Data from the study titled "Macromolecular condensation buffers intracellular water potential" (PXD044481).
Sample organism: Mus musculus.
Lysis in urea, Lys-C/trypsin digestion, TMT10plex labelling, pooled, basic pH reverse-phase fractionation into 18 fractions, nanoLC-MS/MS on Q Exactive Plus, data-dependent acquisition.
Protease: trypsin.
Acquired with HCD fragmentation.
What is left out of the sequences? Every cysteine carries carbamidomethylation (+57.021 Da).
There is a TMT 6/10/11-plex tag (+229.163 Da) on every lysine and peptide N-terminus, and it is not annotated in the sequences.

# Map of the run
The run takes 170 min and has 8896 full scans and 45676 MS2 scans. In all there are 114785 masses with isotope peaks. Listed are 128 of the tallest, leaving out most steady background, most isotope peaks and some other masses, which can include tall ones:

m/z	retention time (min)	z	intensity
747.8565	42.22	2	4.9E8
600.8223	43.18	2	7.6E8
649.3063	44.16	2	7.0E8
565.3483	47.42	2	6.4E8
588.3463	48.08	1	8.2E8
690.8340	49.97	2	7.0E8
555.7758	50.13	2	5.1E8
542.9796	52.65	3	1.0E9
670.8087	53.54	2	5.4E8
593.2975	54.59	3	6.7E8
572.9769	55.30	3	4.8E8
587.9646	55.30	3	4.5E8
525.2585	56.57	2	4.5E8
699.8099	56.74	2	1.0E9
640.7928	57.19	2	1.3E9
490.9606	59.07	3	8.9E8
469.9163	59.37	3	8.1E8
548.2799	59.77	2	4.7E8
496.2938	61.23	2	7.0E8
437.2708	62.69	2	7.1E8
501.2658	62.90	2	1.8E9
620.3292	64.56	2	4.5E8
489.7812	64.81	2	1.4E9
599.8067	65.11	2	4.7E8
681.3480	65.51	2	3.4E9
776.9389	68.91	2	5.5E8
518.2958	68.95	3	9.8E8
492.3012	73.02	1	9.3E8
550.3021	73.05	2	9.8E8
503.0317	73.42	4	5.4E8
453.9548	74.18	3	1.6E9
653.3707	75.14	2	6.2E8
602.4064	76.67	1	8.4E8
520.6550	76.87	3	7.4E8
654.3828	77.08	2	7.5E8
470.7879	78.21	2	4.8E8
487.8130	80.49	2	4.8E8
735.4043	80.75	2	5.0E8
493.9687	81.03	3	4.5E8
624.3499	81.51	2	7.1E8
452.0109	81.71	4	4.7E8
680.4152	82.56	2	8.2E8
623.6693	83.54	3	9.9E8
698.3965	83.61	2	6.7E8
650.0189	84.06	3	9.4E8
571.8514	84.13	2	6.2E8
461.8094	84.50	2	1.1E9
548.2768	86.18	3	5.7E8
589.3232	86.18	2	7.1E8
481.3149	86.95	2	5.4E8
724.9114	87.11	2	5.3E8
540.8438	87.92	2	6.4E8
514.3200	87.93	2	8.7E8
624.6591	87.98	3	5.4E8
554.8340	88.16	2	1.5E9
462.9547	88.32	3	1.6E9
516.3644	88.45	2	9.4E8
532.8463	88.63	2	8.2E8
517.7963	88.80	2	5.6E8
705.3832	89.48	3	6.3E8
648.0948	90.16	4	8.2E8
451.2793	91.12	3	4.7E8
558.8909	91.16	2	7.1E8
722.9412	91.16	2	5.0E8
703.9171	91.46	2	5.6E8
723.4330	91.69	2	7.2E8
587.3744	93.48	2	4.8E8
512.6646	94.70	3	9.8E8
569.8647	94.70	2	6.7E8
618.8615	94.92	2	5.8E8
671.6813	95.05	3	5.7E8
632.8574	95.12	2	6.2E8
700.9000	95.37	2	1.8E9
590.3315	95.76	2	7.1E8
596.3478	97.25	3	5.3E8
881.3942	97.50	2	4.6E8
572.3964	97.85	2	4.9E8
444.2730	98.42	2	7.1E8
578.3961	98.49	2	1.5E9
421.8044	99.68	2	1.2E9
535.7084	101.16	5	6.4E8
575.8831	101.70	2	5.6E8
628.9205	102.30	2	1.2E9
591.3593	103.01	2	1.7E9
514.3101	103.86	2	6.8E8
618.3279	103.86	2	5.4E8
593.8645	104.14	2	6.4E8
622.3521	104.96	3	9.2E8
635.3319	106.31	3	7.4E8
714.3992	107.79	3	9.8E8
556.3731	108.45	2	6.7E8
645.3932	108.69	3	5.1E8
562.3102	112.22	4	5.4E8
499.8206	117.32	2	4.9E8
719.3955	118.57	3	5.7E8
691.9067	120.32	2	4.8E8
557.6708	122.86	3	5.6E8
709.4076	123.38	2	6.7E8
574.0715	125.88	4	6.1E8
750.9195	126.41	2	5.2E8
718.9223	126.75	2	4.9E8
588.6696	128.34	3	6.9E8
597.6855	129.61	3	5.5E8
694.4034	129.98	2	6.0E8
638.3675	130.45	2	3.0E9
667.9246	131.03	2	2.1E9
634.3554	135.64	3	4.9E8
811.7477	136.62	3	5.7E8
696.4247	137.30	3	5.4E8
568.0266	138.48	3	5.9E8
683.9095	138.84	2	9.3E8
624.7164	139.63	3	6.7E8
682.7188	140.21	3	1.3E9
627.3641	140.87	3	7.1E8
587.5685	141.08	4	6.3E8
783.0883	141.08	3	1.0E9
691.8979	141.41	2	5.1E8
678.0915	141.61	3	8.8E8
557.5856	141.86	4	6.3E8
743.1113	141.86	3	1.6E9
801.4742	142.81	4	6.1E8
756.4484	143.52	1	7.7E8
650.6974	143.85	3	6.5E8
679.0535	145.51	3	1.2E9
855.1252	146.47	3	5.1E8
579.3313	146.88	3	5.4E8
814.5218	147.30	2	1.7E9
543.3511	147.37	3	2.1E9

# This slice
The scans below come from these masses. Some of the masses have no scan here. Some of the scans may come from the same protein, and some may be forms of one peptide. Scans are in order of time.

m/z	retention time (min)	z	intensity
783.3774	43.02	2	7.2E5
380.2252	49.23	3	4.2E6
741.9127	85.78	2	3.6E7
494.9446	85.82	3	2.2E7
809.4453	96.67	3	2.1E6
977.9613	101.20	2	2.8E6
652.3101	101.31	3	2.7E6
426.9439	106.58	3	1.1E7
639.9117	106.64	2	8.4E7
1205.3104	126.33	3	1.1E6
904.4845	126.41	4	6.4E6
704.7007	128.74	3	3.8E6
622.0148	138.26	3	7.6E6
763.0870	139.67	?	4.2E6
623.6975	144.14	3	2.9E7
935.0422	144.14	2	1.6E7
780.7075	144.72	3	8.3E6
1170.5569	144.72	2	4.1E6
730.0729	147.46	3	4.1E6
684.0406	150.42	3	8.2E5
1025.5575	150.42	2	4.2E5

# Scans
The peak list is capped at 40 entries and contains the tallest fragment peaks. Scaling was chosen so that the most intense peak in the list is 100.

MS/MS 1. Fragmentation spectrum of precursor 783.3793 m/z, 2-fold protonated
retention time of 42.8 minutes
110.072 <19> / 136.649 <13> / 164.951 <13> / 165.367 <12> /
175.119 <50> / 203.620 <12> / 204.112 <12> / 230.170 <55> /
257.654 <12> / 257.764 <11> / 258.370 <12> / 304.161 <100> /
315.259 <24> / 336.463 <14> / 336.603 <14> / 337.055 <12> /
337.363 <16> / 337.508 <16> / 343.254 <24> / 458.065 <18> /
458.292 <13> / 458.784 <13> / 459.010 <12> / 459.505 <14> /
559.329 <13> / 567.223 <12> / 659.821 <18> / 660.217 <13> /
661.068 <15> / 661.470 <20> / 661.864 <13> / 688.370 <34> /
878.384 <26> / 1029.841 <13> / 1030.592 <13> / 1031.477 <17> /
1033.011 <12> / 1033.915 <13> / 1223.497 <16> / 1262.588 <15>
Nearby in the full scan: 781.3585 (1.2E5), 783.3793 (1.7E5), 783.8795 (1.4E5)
Assignments: y1 (175.119); y2 (304.161); y8 (878.384); y11 (1223.497); b1 (343.254); b3 (559.329); b4 (688.370); b10 (1262.588); a1 (315.259); intact tag (230.170)
Likeliest peptide: ISEEPSTSSDER (very likely, 90%)
Source protein: Transcriptional activator GLI3 (Gli3, Q61602)

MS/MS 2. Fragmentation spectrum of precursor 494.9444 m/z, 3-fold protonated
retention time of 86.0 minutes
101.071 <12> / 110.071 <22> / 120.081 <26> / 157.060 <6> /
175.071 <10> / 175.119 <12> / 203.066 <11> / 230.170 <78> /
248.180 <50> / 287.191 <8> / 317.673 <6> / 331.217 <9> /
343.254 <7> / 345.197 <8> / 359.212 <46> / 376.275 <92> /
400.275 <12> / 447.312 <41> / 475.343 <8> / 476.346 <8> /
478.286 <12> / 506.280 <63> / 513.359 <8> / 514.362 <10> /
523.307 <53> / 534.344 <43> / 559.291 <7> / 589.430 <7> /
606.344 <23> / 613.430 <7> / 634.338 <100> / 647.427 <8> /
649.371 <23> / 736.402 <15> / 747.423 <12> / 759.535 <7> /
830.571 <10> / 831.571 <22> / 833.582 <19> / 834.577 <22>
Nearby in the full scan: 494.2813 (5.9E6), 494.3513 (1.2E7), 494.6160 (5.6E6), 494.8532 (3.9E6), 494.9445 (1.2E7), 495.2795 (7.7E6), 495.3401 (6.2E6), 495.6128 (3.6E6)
Assignments: y1 (376.275); y2 (447.312); y3 (534.344); y4 (649.371); y5 (736.402); b1 (359.212); b2 (506.280); b3 (634.338); b4 (747.423); a1 (331.217); a2 (478.286); a3 (606.344); int. SD-28 (175.071); int. SD (203.066); imm(Q) (101.071); imm(F) (120.081); intact tag (230.170)
Likeliest peptide: EFQLSDSAK (near certain, 99%)
Source protein: Guanine nucleotide-binding protein subunit alpha-11 (Gna11, P21278)

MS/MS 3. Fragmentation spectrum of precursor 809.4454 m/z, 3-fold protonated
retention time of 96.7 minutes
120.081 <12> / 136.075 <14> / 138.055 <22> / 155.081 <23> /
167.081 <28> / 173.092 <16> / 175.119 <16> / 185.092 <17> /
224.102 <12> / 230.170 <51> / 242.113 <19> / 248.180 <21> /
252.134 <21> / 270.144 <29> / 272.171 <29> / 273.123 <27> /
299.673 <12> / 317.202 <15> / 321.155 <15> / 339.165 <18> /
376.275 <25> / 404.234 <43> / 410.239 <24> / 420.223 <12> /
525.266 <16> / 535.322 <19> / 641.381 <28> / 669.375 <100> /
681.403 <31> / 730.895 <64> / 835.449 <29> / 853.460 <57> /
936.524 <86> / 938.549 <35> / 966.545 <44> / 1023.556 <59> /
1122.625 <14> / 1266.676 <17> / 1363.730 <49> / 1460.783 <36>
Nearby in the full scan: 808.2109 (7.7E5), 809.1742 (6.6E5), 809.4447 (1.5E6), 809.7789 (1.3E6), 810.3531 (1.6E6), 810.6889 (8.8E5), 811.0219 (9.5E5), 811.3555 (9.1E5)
Assignments: y1 (175.119); y2 (272.171); y6 (681.403); y9 (936.524); y10 (1023.556); y11 (1122.625); y13 (1266.676); y14 (1363.730); y15 (1460.783); y15^2 (730.895); b1 (317.202); b2 (404.234); b5 (669.375); b7 (853.460); b8 (966.545); b7-18 (835.449); a5 (641.381); a8 (938.549); int. PG (155.081); int. SP-18 (167.081); int. SP (185.092); int. PGS-18 (224.102); int. PGS (242.113); int. PPG (252.134); int. PPGS (339.165); int. PQAL (410.239); int. PPGSVS (525.266); intact tag (230.170)
Likeliest peptide: SSPPAPSLPPGSVSPGTPQALPR (near certain, 99%)
Source protein: SH3 domain-binding protein 1 (Sh3bp1, P55194)

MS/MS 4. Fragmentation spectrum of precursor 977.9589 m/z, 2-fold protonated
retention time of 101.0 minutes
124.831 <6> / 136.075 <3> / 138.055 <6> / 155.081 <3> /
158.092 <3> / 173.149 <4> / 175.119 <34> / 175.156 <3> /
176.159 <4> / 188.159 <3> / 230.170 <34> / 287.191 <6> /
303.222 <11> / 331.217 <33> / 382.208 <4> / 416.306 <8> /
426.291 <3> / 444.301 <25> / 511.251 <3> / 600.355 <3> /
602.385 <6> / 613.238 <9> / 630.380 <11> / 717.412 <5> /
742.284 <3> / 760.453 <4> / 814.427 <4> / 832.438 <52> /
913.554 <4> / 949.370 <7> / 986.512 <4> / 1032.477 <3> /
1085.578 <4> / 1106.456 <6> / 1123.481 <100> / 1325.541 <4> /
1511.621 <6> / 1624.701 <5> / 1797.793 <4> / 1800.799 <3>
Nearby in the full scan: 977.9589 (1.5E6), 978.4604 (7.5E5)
Assignments: y1 (175.119); y4 (613.238); y5 (742.284); y9 (1123.481); y11 (1325.541); y12 (1511.621); y13 (1624.701); b1 (331.217); b2 (444.301); b3 (630.380); b4 (717.412); b5 (832.438); b7 (986.512); b8 (1085.578); y1-17 (158.092); y9-17 (1106.456); b2-18 (426.291); b5-18 (814.427); a1 (303.222); a2 (416.306); a3 (602.385); int. PG (155.081); int. PGVQ (382.208); int. PGVQE (511.251); imm(Y) (136.075); intact tag (230.170)
Likeliest peptide: TLWSDPGVQECYDR (near certain, 99%)
Source protein: Guanine nucleotide-binding protein subunit alpha-11 (Gna11, P21278)

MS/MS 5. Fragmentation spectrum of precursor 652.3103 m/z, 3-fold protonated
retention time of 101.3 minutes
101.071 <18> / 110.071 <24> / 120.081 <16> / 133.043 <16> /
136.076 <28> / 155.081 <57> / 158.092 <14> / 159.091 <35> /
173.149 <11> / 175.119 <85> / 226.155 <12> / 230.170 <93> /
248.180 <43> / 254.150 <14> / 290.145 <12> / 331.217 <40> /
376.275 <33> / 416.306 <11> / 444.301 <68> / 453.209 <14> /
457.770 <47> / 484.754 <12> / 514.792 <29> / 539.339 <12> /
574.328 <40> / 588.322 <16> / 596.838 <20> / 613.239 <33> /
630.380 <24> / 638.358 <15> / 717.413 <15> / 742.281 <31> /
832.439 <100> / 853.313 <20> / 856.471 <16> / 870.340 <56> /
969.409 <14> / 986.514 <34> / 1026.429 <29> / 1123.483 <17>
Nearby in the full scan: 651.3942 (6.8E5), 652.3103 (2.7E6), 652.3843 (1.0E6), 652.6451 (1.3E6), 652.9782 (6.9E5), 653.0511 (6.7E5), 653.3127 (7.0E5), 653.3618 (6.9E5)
The same neutral mass as scan 4, in a different charge state and at about the same time. The peaks in common include that scan's b3, b4, b5, b7, y1, y4, y5 and y9.
Assignments: y1 (175.119); y2 (290.145); y3 (453.209); y4 (613.239); y5 (742.281); y6 (870.340); y7 (969.409); y8 (1026.429); y9 (1123.483); b1 (331.217); b2 (444.301); b3 (630.380); b4 (717.413); b5 (832.439); b7 (986.514); y1-17 (158.092); y6-17 (853.313); a2 (416.306); int. PG (155.081); int. PGV (254.150); imm(Q) (101.071); imm(C(cam)) (133.043); imm(Y) (136.076); imm(W) (159.091); intact tag (230.170)
Likeliest peptide: TLWSDPGVQECYDR (near certain, 99%)
Source protein: Guanine nucleotide-binding protein subunit alpha-11 (Gna11, P21278)

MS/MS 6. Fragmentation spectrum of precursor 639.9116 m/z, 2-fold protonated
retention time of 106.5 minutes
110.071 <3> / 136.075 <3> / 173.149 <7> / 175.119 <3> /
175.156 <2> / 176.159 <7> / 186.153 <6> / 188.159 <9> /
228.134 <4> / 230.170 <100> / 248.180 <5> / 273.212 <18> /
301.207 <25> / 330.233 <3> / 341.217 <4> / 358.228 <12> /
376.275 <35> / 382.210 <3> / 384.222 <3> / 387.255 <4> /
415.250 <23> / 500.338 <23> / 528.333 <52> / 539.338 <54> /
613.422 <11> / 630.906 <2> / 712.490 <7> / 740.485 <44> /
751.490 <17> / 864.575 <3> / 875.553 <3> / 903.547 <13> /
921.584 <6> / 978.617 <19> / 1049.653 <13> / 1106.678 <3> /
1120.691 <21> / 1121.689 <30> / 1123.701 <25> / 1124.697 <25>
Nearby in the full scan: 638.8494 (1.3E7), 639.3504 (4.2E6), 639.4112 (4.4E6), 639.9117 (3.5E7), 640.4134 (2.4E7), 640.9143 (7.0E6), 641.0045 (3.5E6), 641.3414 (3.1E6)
Assignments: y1 (376.275); y2 (539.338); y4 (751.490); y5 (864.575); y7 (978.617); b1 (301.207); b2 (358.228); b3 (415.250); b4 (528.333); b6 (740.485); b7 (903.547); a1 (273.212); a2 (330.233); a3 (387.255); a4 (500.338); a6 (712.490); a7 (875.553); precursor-18^2 (630.906); int. GGL (228.134); int. GGLL (341.217); imm(Y) (136.075); intact tag (230.170)
Likeliest peptide: AGGLLVYK (near certain, 99%)
Source protein: Alpha-N-acetylglucosaminidase (Naglu, O88325)

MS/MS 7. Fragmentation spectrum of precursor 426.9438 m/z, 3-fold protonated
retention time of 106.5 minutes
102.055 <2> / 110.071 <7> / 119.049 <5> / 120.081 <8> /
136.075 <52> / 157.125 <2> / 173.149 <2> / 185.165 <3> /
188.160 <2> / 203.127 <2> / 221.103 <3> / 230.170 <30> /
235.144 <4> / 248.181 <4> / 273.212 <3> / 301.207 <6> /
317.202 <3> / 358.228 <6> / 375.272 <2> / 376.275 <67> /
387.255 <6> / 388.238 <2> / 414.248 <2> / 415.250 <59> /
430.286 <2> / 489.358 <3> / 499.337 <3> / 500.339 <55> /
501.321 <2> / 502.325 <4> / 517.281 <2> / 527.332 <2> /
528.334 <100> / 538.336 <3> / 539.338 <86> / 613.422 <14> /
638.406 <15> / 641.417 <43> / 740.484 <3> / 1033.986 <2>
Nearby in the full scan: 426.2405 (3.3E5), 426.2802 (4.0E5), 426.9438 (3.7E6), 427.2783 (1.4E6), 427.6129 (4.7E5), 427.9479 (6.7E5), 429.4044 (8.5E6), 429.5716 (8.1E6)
Same neutral mass as scan 6, in a different charge state and at about the same time. The peaks in common include that scan's b1, b2, b3, b4, b6, y1 and y2.
Assignments: y1 (376.275); y2 (539.338); y3 (638.406); b1 (301.207); b2 (358.228); b3 (415.250); b4 (528.334); b5 (641.417); b6 (740.484); a1 (273.212); a3 (387.255); a4 (500.339); a5 (613.422); imm(Y) (136.075); intact tag (230.170)
Likeliest peptide: AGGLLVYK (near certain, 99%)
Source protein: Alpha-N-acetylglucosaminidase (Naglu, O88325)

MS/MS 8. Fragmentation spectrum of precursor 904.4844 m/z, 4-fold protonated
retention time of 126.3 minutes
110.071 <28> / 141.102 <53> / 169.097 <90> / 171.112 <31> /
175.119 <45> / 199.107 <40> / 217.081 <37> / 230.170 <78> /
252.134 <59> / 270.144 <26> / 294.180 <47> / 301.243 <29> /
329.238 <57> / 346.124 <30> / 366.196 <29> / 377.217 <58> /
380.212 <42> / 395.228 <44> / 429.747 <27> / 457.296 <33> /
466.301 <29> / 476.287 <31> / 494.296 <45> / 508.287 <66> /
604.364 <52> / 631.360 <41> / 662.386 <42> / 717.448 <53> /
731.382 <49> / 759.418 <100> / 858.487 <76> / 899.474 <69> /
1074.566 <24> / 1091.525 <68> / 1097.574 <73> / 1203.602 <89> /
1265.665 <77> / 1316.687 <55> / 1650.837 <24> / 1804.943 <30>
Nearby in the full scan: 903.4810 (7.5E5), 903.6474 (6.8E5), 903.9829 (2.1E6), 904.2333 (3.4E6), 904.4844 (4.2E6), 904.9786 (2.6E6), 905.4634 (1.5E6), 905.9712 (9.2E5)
Assignments: y1 (175.119); y7 (731.382); y7^2 (366.196); y9 (899.474); y11 (1097.574); y13 (1265.665); b1 (329.238); b4 (631.360); b5 (759.418); b6 (858.487); b8 (1074.566); b9 (1203.602); b10 (1316.687); a1 (301.243); int. PA-28 (141.102); int. PA (169.097); int. AV (171.112); int. TP (199.107); int. SE (217.081); int. PAT-18 (252.134); int. PAT (270.144); int. PPV (294.180); int. SEE (346.124); int. PPVT (395.228); int. PPVTV (494.296); intact tag (230.170)
Likeliest peptide: VSSQQVSEELPPVTVPAPATTPAPTPAPASMAVR selected as M+2 (very likely, 90%)
Source protein: SH3 domain-binding protein 1 (Sh3bp1, P55194)

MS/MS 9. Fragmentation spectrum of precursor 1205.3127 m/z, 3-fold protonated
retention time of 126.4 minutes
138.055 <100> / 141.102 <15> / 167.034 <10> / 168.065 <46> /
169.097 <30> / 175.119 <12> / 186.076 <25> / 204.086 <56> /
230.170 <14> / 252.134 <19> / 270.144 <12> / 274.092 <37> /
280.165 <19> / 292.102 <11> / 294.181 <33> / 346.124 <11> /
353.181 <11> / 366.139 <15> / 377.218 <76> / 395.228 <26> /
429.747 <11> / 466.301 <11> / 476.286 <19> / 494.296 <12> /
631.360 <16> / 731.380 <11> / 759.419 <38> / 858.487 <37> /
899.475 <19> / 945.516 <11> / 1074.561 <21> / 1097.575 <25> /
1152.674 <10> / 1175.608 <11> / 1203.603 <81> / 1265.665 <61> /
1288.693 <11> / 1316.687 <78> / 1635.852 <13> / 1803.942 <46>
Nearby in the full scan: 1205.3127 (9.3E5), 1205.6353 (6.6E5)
Assignments: y1 (175.119); y7 (731.380); y9 (899.475); y11 (1097.575); y13 (1265.665); y17 (1635.852); y19 (1803.942); b4 (631.360); b5 (759.419); b6 (858.487); b7 (945.516); b8 (1074.561); b9 (1203.603); b10 (1316.687); a9 (1175.608); a10 (1288.693); int. PA-28 (141.102); int. PA (169.097); int. PAT-18 (252.134); int. PAT (270.144); int. PPV (294.181); int. SEE (346.124); int. PPVT (395.228); int. PPVTV (494.296); intact tag (230.170)
Likeliest peptide: VSSQQVSEELPPVTVPAPATTPAPTPAPASMAVR selected as M+1 (very likely, 90%)
Source protein: SH3 domain-binding protein 1 (Sh3bp1, P55194)

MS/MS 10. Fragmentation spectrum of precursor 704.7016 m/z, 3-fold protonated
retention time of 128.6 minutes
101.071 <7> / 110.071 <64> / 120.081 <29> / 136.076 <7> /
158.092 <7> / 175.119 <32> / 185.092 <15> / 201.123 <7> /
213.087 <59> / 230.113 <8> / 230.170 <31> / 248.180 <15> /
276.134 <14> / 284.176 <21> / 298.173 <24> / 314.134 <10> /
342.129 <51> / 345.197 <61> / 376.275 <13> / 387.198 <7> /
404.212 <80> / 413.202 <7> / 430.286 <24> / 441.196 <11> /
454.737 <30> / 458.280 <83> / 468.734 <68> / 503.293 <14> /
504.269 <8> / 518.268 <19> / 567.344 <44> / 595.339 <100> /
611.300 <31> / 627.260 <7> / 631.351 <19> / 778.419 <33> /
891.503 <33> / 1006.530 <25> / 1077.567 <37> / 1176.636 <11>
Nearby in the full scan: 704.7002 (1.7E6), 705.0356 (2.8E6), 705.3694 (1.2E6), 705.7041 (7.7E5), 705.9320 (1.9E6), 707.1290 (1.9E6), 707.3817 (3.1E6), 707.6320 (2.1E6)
Assignments: y1 (175.119); y4 (503.293); y5 (631.351); y6 (778.419); y7 (891.503); y8 (1006.530); y9 (1077.567); y10 (1176.636); b1 (345.197); b2 (458.280); b3 (595.339); b3^2 (298.173); b5^2 (404.212); b6^2 (468.734); b7^2 (518.268); b9^2 (611.300); y1-17 (158.092); y3-17 (387.198); a2 (430.286); a3 (567.344); int. PD-28 (185.092); int. VT (201.123); int. PD (213.087); int. TQ (230.113); int. FQ (276.134); int. PDE (342.129); int. PDEV (441.196); int. PDEVAD (627.260); imm(Q) (101.071); imm(H) (110.071); imm(F) (120.081); intact tag (230.170)
Likeliest peptide: DLHPDEVADLFQVTQR (near certain, 99%)
Source protein: Bis(5'-adenosyl)-triphosphatase (Fhit, O89106)

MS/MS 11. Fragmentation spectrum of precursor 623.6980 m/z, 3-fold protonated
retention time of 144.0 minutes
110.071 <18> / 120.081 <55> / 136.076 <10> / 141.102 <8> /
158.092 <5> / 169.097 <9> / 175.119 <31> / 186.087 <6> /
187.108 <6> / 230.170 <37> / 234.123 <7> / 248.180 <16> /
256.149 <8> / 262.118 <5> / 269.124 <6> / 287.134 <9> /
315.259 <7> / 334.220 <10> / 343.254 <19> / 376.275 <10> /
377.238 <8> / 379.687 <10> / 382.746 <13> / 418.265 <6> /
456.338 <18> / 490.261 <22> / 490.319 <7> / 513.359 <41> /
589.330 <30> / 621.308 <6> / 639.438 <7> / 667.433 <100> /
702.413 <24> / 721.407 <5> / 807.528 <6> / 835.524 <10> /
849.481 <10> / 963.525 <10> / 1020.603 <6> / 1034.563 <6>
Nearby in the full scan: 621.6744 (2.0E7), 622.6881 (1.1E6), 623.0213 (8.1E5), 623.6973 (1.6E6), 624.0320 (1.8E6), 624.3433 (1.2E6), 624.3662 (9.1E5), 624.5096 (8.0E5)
Assignments: y1 (175.119); y4 (490.261); y5 (589.330); y6 (702.413); y7 (849.481); y8 (963.525); y9 (1034.563); b1 (343.254); b2 (456.338); b3 (513.359); b5 (667.433); b7 (835.524); b9 (1020.603); y1-17 (158.092); y2-17 (287.134); a1 (315.259); a5 (639.438); a7 (807.528); int. PA-28 (141.102); int. PA (169.097); int. AN (186.087); int. VS (187.108); int. NF-28 (234.123); int. NF (262.118); imm(F) (120.081); intact tag (230.170)
Likeliest peptide: LLGPGPAANFLVSVER (near certain, 99%)
Source protein: Alpha-N-acetylglucosaminidase (Naglu, O88325)

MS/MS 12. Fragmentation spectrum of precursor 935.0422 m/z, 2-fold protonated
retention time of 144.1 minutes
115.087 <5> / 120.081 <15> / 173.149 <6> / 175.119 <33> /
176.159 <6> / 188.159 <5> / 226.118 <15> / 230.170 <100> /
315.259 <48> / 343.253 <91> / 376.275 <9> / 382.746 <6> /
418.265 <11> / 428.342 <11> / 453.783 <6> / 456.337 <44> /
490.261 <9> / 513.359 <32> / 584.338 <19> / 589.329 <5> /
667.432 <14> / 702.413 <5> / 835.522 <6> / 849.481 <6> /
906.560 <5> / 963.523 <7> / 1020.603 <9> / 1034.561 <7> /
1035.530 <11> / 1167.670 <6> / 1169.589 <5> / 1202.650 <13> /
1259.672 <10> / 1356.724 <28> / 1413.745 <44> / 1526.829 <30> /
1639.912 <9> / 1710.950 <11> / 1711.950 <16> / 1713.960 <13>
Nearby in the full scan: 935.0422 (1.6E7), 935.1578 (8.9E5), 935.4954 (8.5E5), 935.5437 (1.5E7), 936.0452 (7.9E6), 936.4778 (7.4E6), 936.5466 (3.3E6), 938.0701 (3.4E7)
Same neutral mass as scan 11, at another charge and at about the same time. Shared peaks include scan 11's b9, y1, y4, y5, y6, y7, y8 and y9.
Assignments: y1 (175.119); y4 (490.261); y5 (589.329); y6 (702.413); y7 (849.481); y8 (963.523); y9 (1034.561); y11 (1202.650); y12 (1259.672); y13 (1356.724); y14 (1413.745); y15 (1526.829); b1 (343.253); b2 (456.337); b3 (513.359); b5 (667.432); b7 (835.522); b8 (906.560); b9 (1020.603); b10 (1167.670); a1 (315.259); a2 (428.342); int. GPA (226.118); imm(F) (120.081); intact tag (230.170)
Likeliest peptide: LLGPGPAANFLVSVER (near certain, 99%)
Source protein: Alpha-N-acetylglucosaminidase (Naglu, O88325)

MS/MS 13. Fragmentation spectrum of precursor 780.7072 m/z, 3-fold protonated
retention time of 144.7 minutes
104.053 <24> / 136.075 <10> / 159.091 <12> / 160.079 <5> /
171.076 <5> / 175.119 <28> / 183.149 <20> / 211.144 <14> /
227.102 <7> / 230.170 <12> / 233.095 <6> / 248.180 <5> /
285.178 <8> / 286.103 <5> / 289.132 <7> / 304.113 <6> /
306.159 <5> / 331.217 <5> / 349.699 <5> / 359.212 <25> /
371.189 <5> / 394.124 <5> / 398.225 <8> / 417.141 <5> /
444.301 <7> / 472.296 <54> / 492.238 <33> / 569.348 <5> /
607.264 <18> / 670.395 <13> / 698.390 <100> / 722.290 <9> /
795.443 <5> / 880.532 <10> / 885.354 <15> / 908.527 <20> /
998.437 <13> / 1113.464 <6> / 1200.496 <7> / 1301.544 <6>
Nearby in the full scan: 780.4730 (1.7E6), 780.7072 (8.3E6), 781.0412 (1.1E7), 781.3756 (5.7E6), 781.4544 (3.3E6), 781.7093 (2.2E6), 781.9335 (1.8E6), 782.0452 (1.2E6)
Assignments: y1 (175.119); y2 (306.159); y3 (492.238); y4 (607.264); y5 (722.290); y6 (885.354); y7 (998.437); y8 (1113.464); y9 (1200.496); y10 (1301.544); b1 (359.212); b2 (472.296); b3 (569.348); b4 (698.390); b5 (795.443); b6 (908.527); y2-17 (289.132); a1 (331.217); a2 (444.301); a4 (670.395); a6 (880.532); int. LP-28 (183.149); int. LP (211.144); int. PE (227.102); int. MT (233.095); int. TSD-18 (286.103); int. TSD (304.113); int. YDD (394.124); int. DDW (417.141); imm(M) (104.053); imm(Y) (136.075); imm(W) (159.091); intact tag (230.170)
Likeliest peptide: ELPEPLMTSDLYDDWMR (near certain, 99%)
Source protein: SH3 domain-binding protein 1 (Sh3bp1, P55194)

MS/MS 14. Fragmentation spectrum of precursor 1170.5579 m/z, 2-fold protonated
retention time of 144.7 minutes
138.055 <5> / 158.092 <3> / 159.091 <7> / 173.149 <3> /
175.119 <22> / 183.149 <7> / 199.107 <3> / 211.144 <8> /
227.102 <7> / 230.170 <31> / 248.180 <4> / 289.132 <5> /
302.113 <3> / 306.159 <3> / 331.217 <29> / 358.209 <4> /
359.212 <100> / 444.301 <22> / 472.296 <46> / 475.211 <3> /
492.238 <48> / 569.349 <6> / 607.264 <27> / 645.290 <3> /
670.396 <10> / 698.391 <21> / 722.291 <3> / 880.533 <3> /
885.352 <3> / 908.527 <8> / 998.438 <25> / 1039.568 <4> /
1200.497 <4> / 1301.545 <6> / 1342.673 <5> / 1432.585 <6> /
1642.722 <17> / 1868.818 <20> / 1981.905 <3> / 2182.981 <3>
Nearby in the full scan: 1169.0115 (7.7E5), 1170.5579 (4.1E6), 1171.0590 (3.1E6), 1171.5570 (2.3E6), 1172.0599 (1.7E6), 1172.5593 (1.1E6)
Same neutral mass as scan 13, in a different charge state and at about the same time. Recurring here: that scan's y2, y3, y4, y5, y6, y7, y9 and y10.
Assignments: y1 (175.119); y2 (306.159); y3 (492.238); y4 (607.264); y5 (722.291); y6 (885.352); y7 (998.438); y9 (1200.497); y10 (1301.545); y11 (1432.585); y13 (1642.722); y15 (1868.818); y16 (1981.905); b1 (359.212); b2 (472.296); b3 (569.349); b4 (698.391); b6 (908.527); b7 (1039.568); b10 (1342.673); y1-17 (158.092); y2-17 (289.132); y3-17 (475.211); a1 (331.217); a2 (444.301); a4 (670.396); a6 (880.533); int. LP-28 (183.149); int. PE-28 (199.107); int. LP (211.144); int. PE (227.102); int. DW (302.113); int. PLMTSD (645.290); imm(W) (159.091); intact tag (230.170)
Likeliest peptide: ELPEPLMTSDLYDDWMR (near certain, 99%)
Source protein: SH3 domain-binding protein 1 (Sh3bp1, P55194)

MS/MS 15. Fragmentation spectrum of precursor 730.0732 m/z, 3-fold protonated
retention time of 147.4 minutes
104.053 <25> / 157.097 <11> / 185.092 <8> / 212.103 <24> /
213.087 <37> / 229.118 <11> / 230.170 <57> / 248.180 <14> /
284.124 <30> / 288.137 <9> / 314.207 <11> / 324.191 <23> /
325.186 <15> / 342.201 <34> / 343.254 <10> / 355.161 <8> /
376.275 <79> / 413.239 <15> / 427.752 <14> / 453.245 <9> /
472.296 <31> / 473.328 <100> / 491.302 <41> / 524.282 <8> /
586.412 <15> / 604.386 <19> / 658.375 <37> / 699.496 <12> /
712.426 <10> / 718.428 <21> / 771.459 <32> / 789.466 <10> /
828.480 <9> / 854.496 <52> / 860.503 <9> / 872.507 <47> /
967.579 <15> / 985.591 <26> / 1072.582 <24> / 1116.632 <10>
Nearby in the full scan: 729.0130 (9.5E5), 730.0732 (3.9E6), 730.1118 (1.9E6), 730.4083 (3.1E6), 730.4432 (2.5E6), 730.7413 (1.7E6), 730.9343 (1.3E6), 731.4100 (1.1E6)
Assignments: y1 (376.275); y2 (491.302); y3 (604.386); y4 (718.428); y5 (789.466); y6 (860.503); y8 (1072.582); b1 (343.254); b2 (472.296); b3 (658.375); b4 (771.459); b5 (872.507); b6 (985.591); b7 (1116.632); b5-18 (854.496); b6-18 (967.579); int. PD-28 (185.092); int. PD (213.087); int. LD (229.118); int. PDA (284.124); int. PDAA (355.161); imm(M) (104.053); intact tag (230.170)
Likeliest peptide: LEWLTLMPDAANLDK (near certain, 99%)
Source protein: Extended synaptotagmin-2 (Esyt2, Q3TZZ7)

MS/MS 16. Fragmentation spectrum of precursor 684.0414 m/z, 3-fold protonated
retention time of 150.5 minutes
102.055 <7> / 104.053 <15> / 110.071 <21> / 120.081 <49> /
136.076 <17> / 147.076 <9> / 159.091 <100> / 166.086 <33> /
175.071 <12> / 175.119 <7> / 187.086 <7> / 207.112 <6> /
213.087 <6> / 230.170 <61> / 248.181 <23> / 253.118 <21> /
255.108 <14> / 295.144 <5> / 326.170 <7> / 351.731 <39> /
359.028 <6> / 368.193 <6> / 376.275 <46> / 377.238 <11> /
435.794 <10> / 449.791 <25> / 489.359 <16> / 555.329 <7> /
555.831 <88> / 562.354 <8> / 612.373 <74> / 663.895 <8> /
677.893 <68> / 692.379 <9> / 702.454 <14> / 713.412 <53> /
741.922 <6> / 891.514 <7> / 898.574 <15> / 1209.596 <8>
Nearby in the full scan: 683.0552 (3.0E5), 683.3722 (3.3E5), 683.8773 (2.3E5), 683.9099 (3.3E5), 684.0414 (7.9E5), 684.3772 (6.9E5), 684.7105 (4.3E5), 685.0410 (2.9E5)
Assignments: y1 (166.086); y2 (253.118); b2 (702.454); b2^2 (351.731); b4 (898.574); b4^2 (449.791); b6^2 (555.831); b7^2 (612.373); b8^2 (677.893); b9^2 (713.412); int. SS-28 (147.076); int. SS (175.071); int. DP (213.087); int. PDL (326.170); imm(M) (104.053); imm(F) (120.081); imm(W) (159.091); intact tag (230.170)
Likeliest peptide: KDPVPDLMAWVSSF (near certain, 99%)
Source protein: Alpha-N-acetylglucosaminidase (Naglu, O88325)

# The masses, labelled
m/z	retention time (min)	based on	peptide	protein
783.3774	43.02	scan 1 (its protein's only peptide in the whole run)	ISEEPSTSSDER	Gli3 (rests on one peptide)
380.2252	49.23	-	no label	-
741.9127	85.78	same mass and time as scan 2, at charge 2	EFQLSDSAK	Gna11
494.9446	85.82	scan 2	EFQLSDSAK	Gna11
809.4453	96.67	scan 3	SSPPAPSLPPGSVSPGTPQALPR	Sh3bp1
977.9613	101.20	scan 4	TLWSDPGVQECYDR	Gna11
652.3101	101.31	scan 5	TLWSDPGVQECYDR	Gna11
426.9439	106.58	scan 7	AGGLLVYK	Naglu
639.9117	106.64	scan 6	AGGLLVYK	Naglu
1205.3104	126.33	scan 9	VSSQQVSEELPPVTVPAPATTPAPTPAPASMAVR selected as M+1	Sh3bp1
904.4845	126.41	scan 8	VSSQQVSEELPPVTVPAPATTPAPTPAPASMAVR selected as M+2	Sh3bp1
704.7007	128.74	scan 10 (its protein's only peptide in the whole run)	DLHPDEVADLFQVTQR	Fhit (rests on one peptide)
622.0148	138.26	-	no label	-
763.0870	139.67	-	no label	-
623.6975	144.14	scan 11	LLGPGPAANFLVSVER	Naglu
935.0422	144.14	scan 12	LLGPGPAANFLVSVER	Naglu
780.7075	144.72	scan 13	ELPEPLMTSDLYDDWMR	Sh3bp1
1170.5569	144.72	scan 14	ELPEPLMTSDLYDDWMR	Sh3bp1
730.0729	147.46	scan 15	LEWLTLMPDAANLDK	Esyt2
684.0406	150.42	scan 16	KDPVPDLMAWVSSF	Naglu
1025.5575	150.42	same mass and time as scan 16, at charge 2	KDPVPDLMAWVSSF	Naglu

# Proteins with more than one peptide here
- Scans 2, 4 and 5: 2 peptides of Guanine nucleotide-binding protein subunit alpha-11 (Gna11, P21278). These scans cover residues 134-147 and 150-158 of its 359 residues.
- Scans 3, 8, 9, 13 and 14: 3 peptides of SH3 domain-binding protein 1 (Sh3bp1, P55194). These scans cover residues 354-370, 490-523 and 576-598 of its 680 residues.
- Scans 6, 7, 11, 12 and 16: 3 peptides of Alpha-N-acetylglucosaminidase (Naglu, O88325). These scans cover residues 37-52, 463-476 and 592-599 of its 739 residues.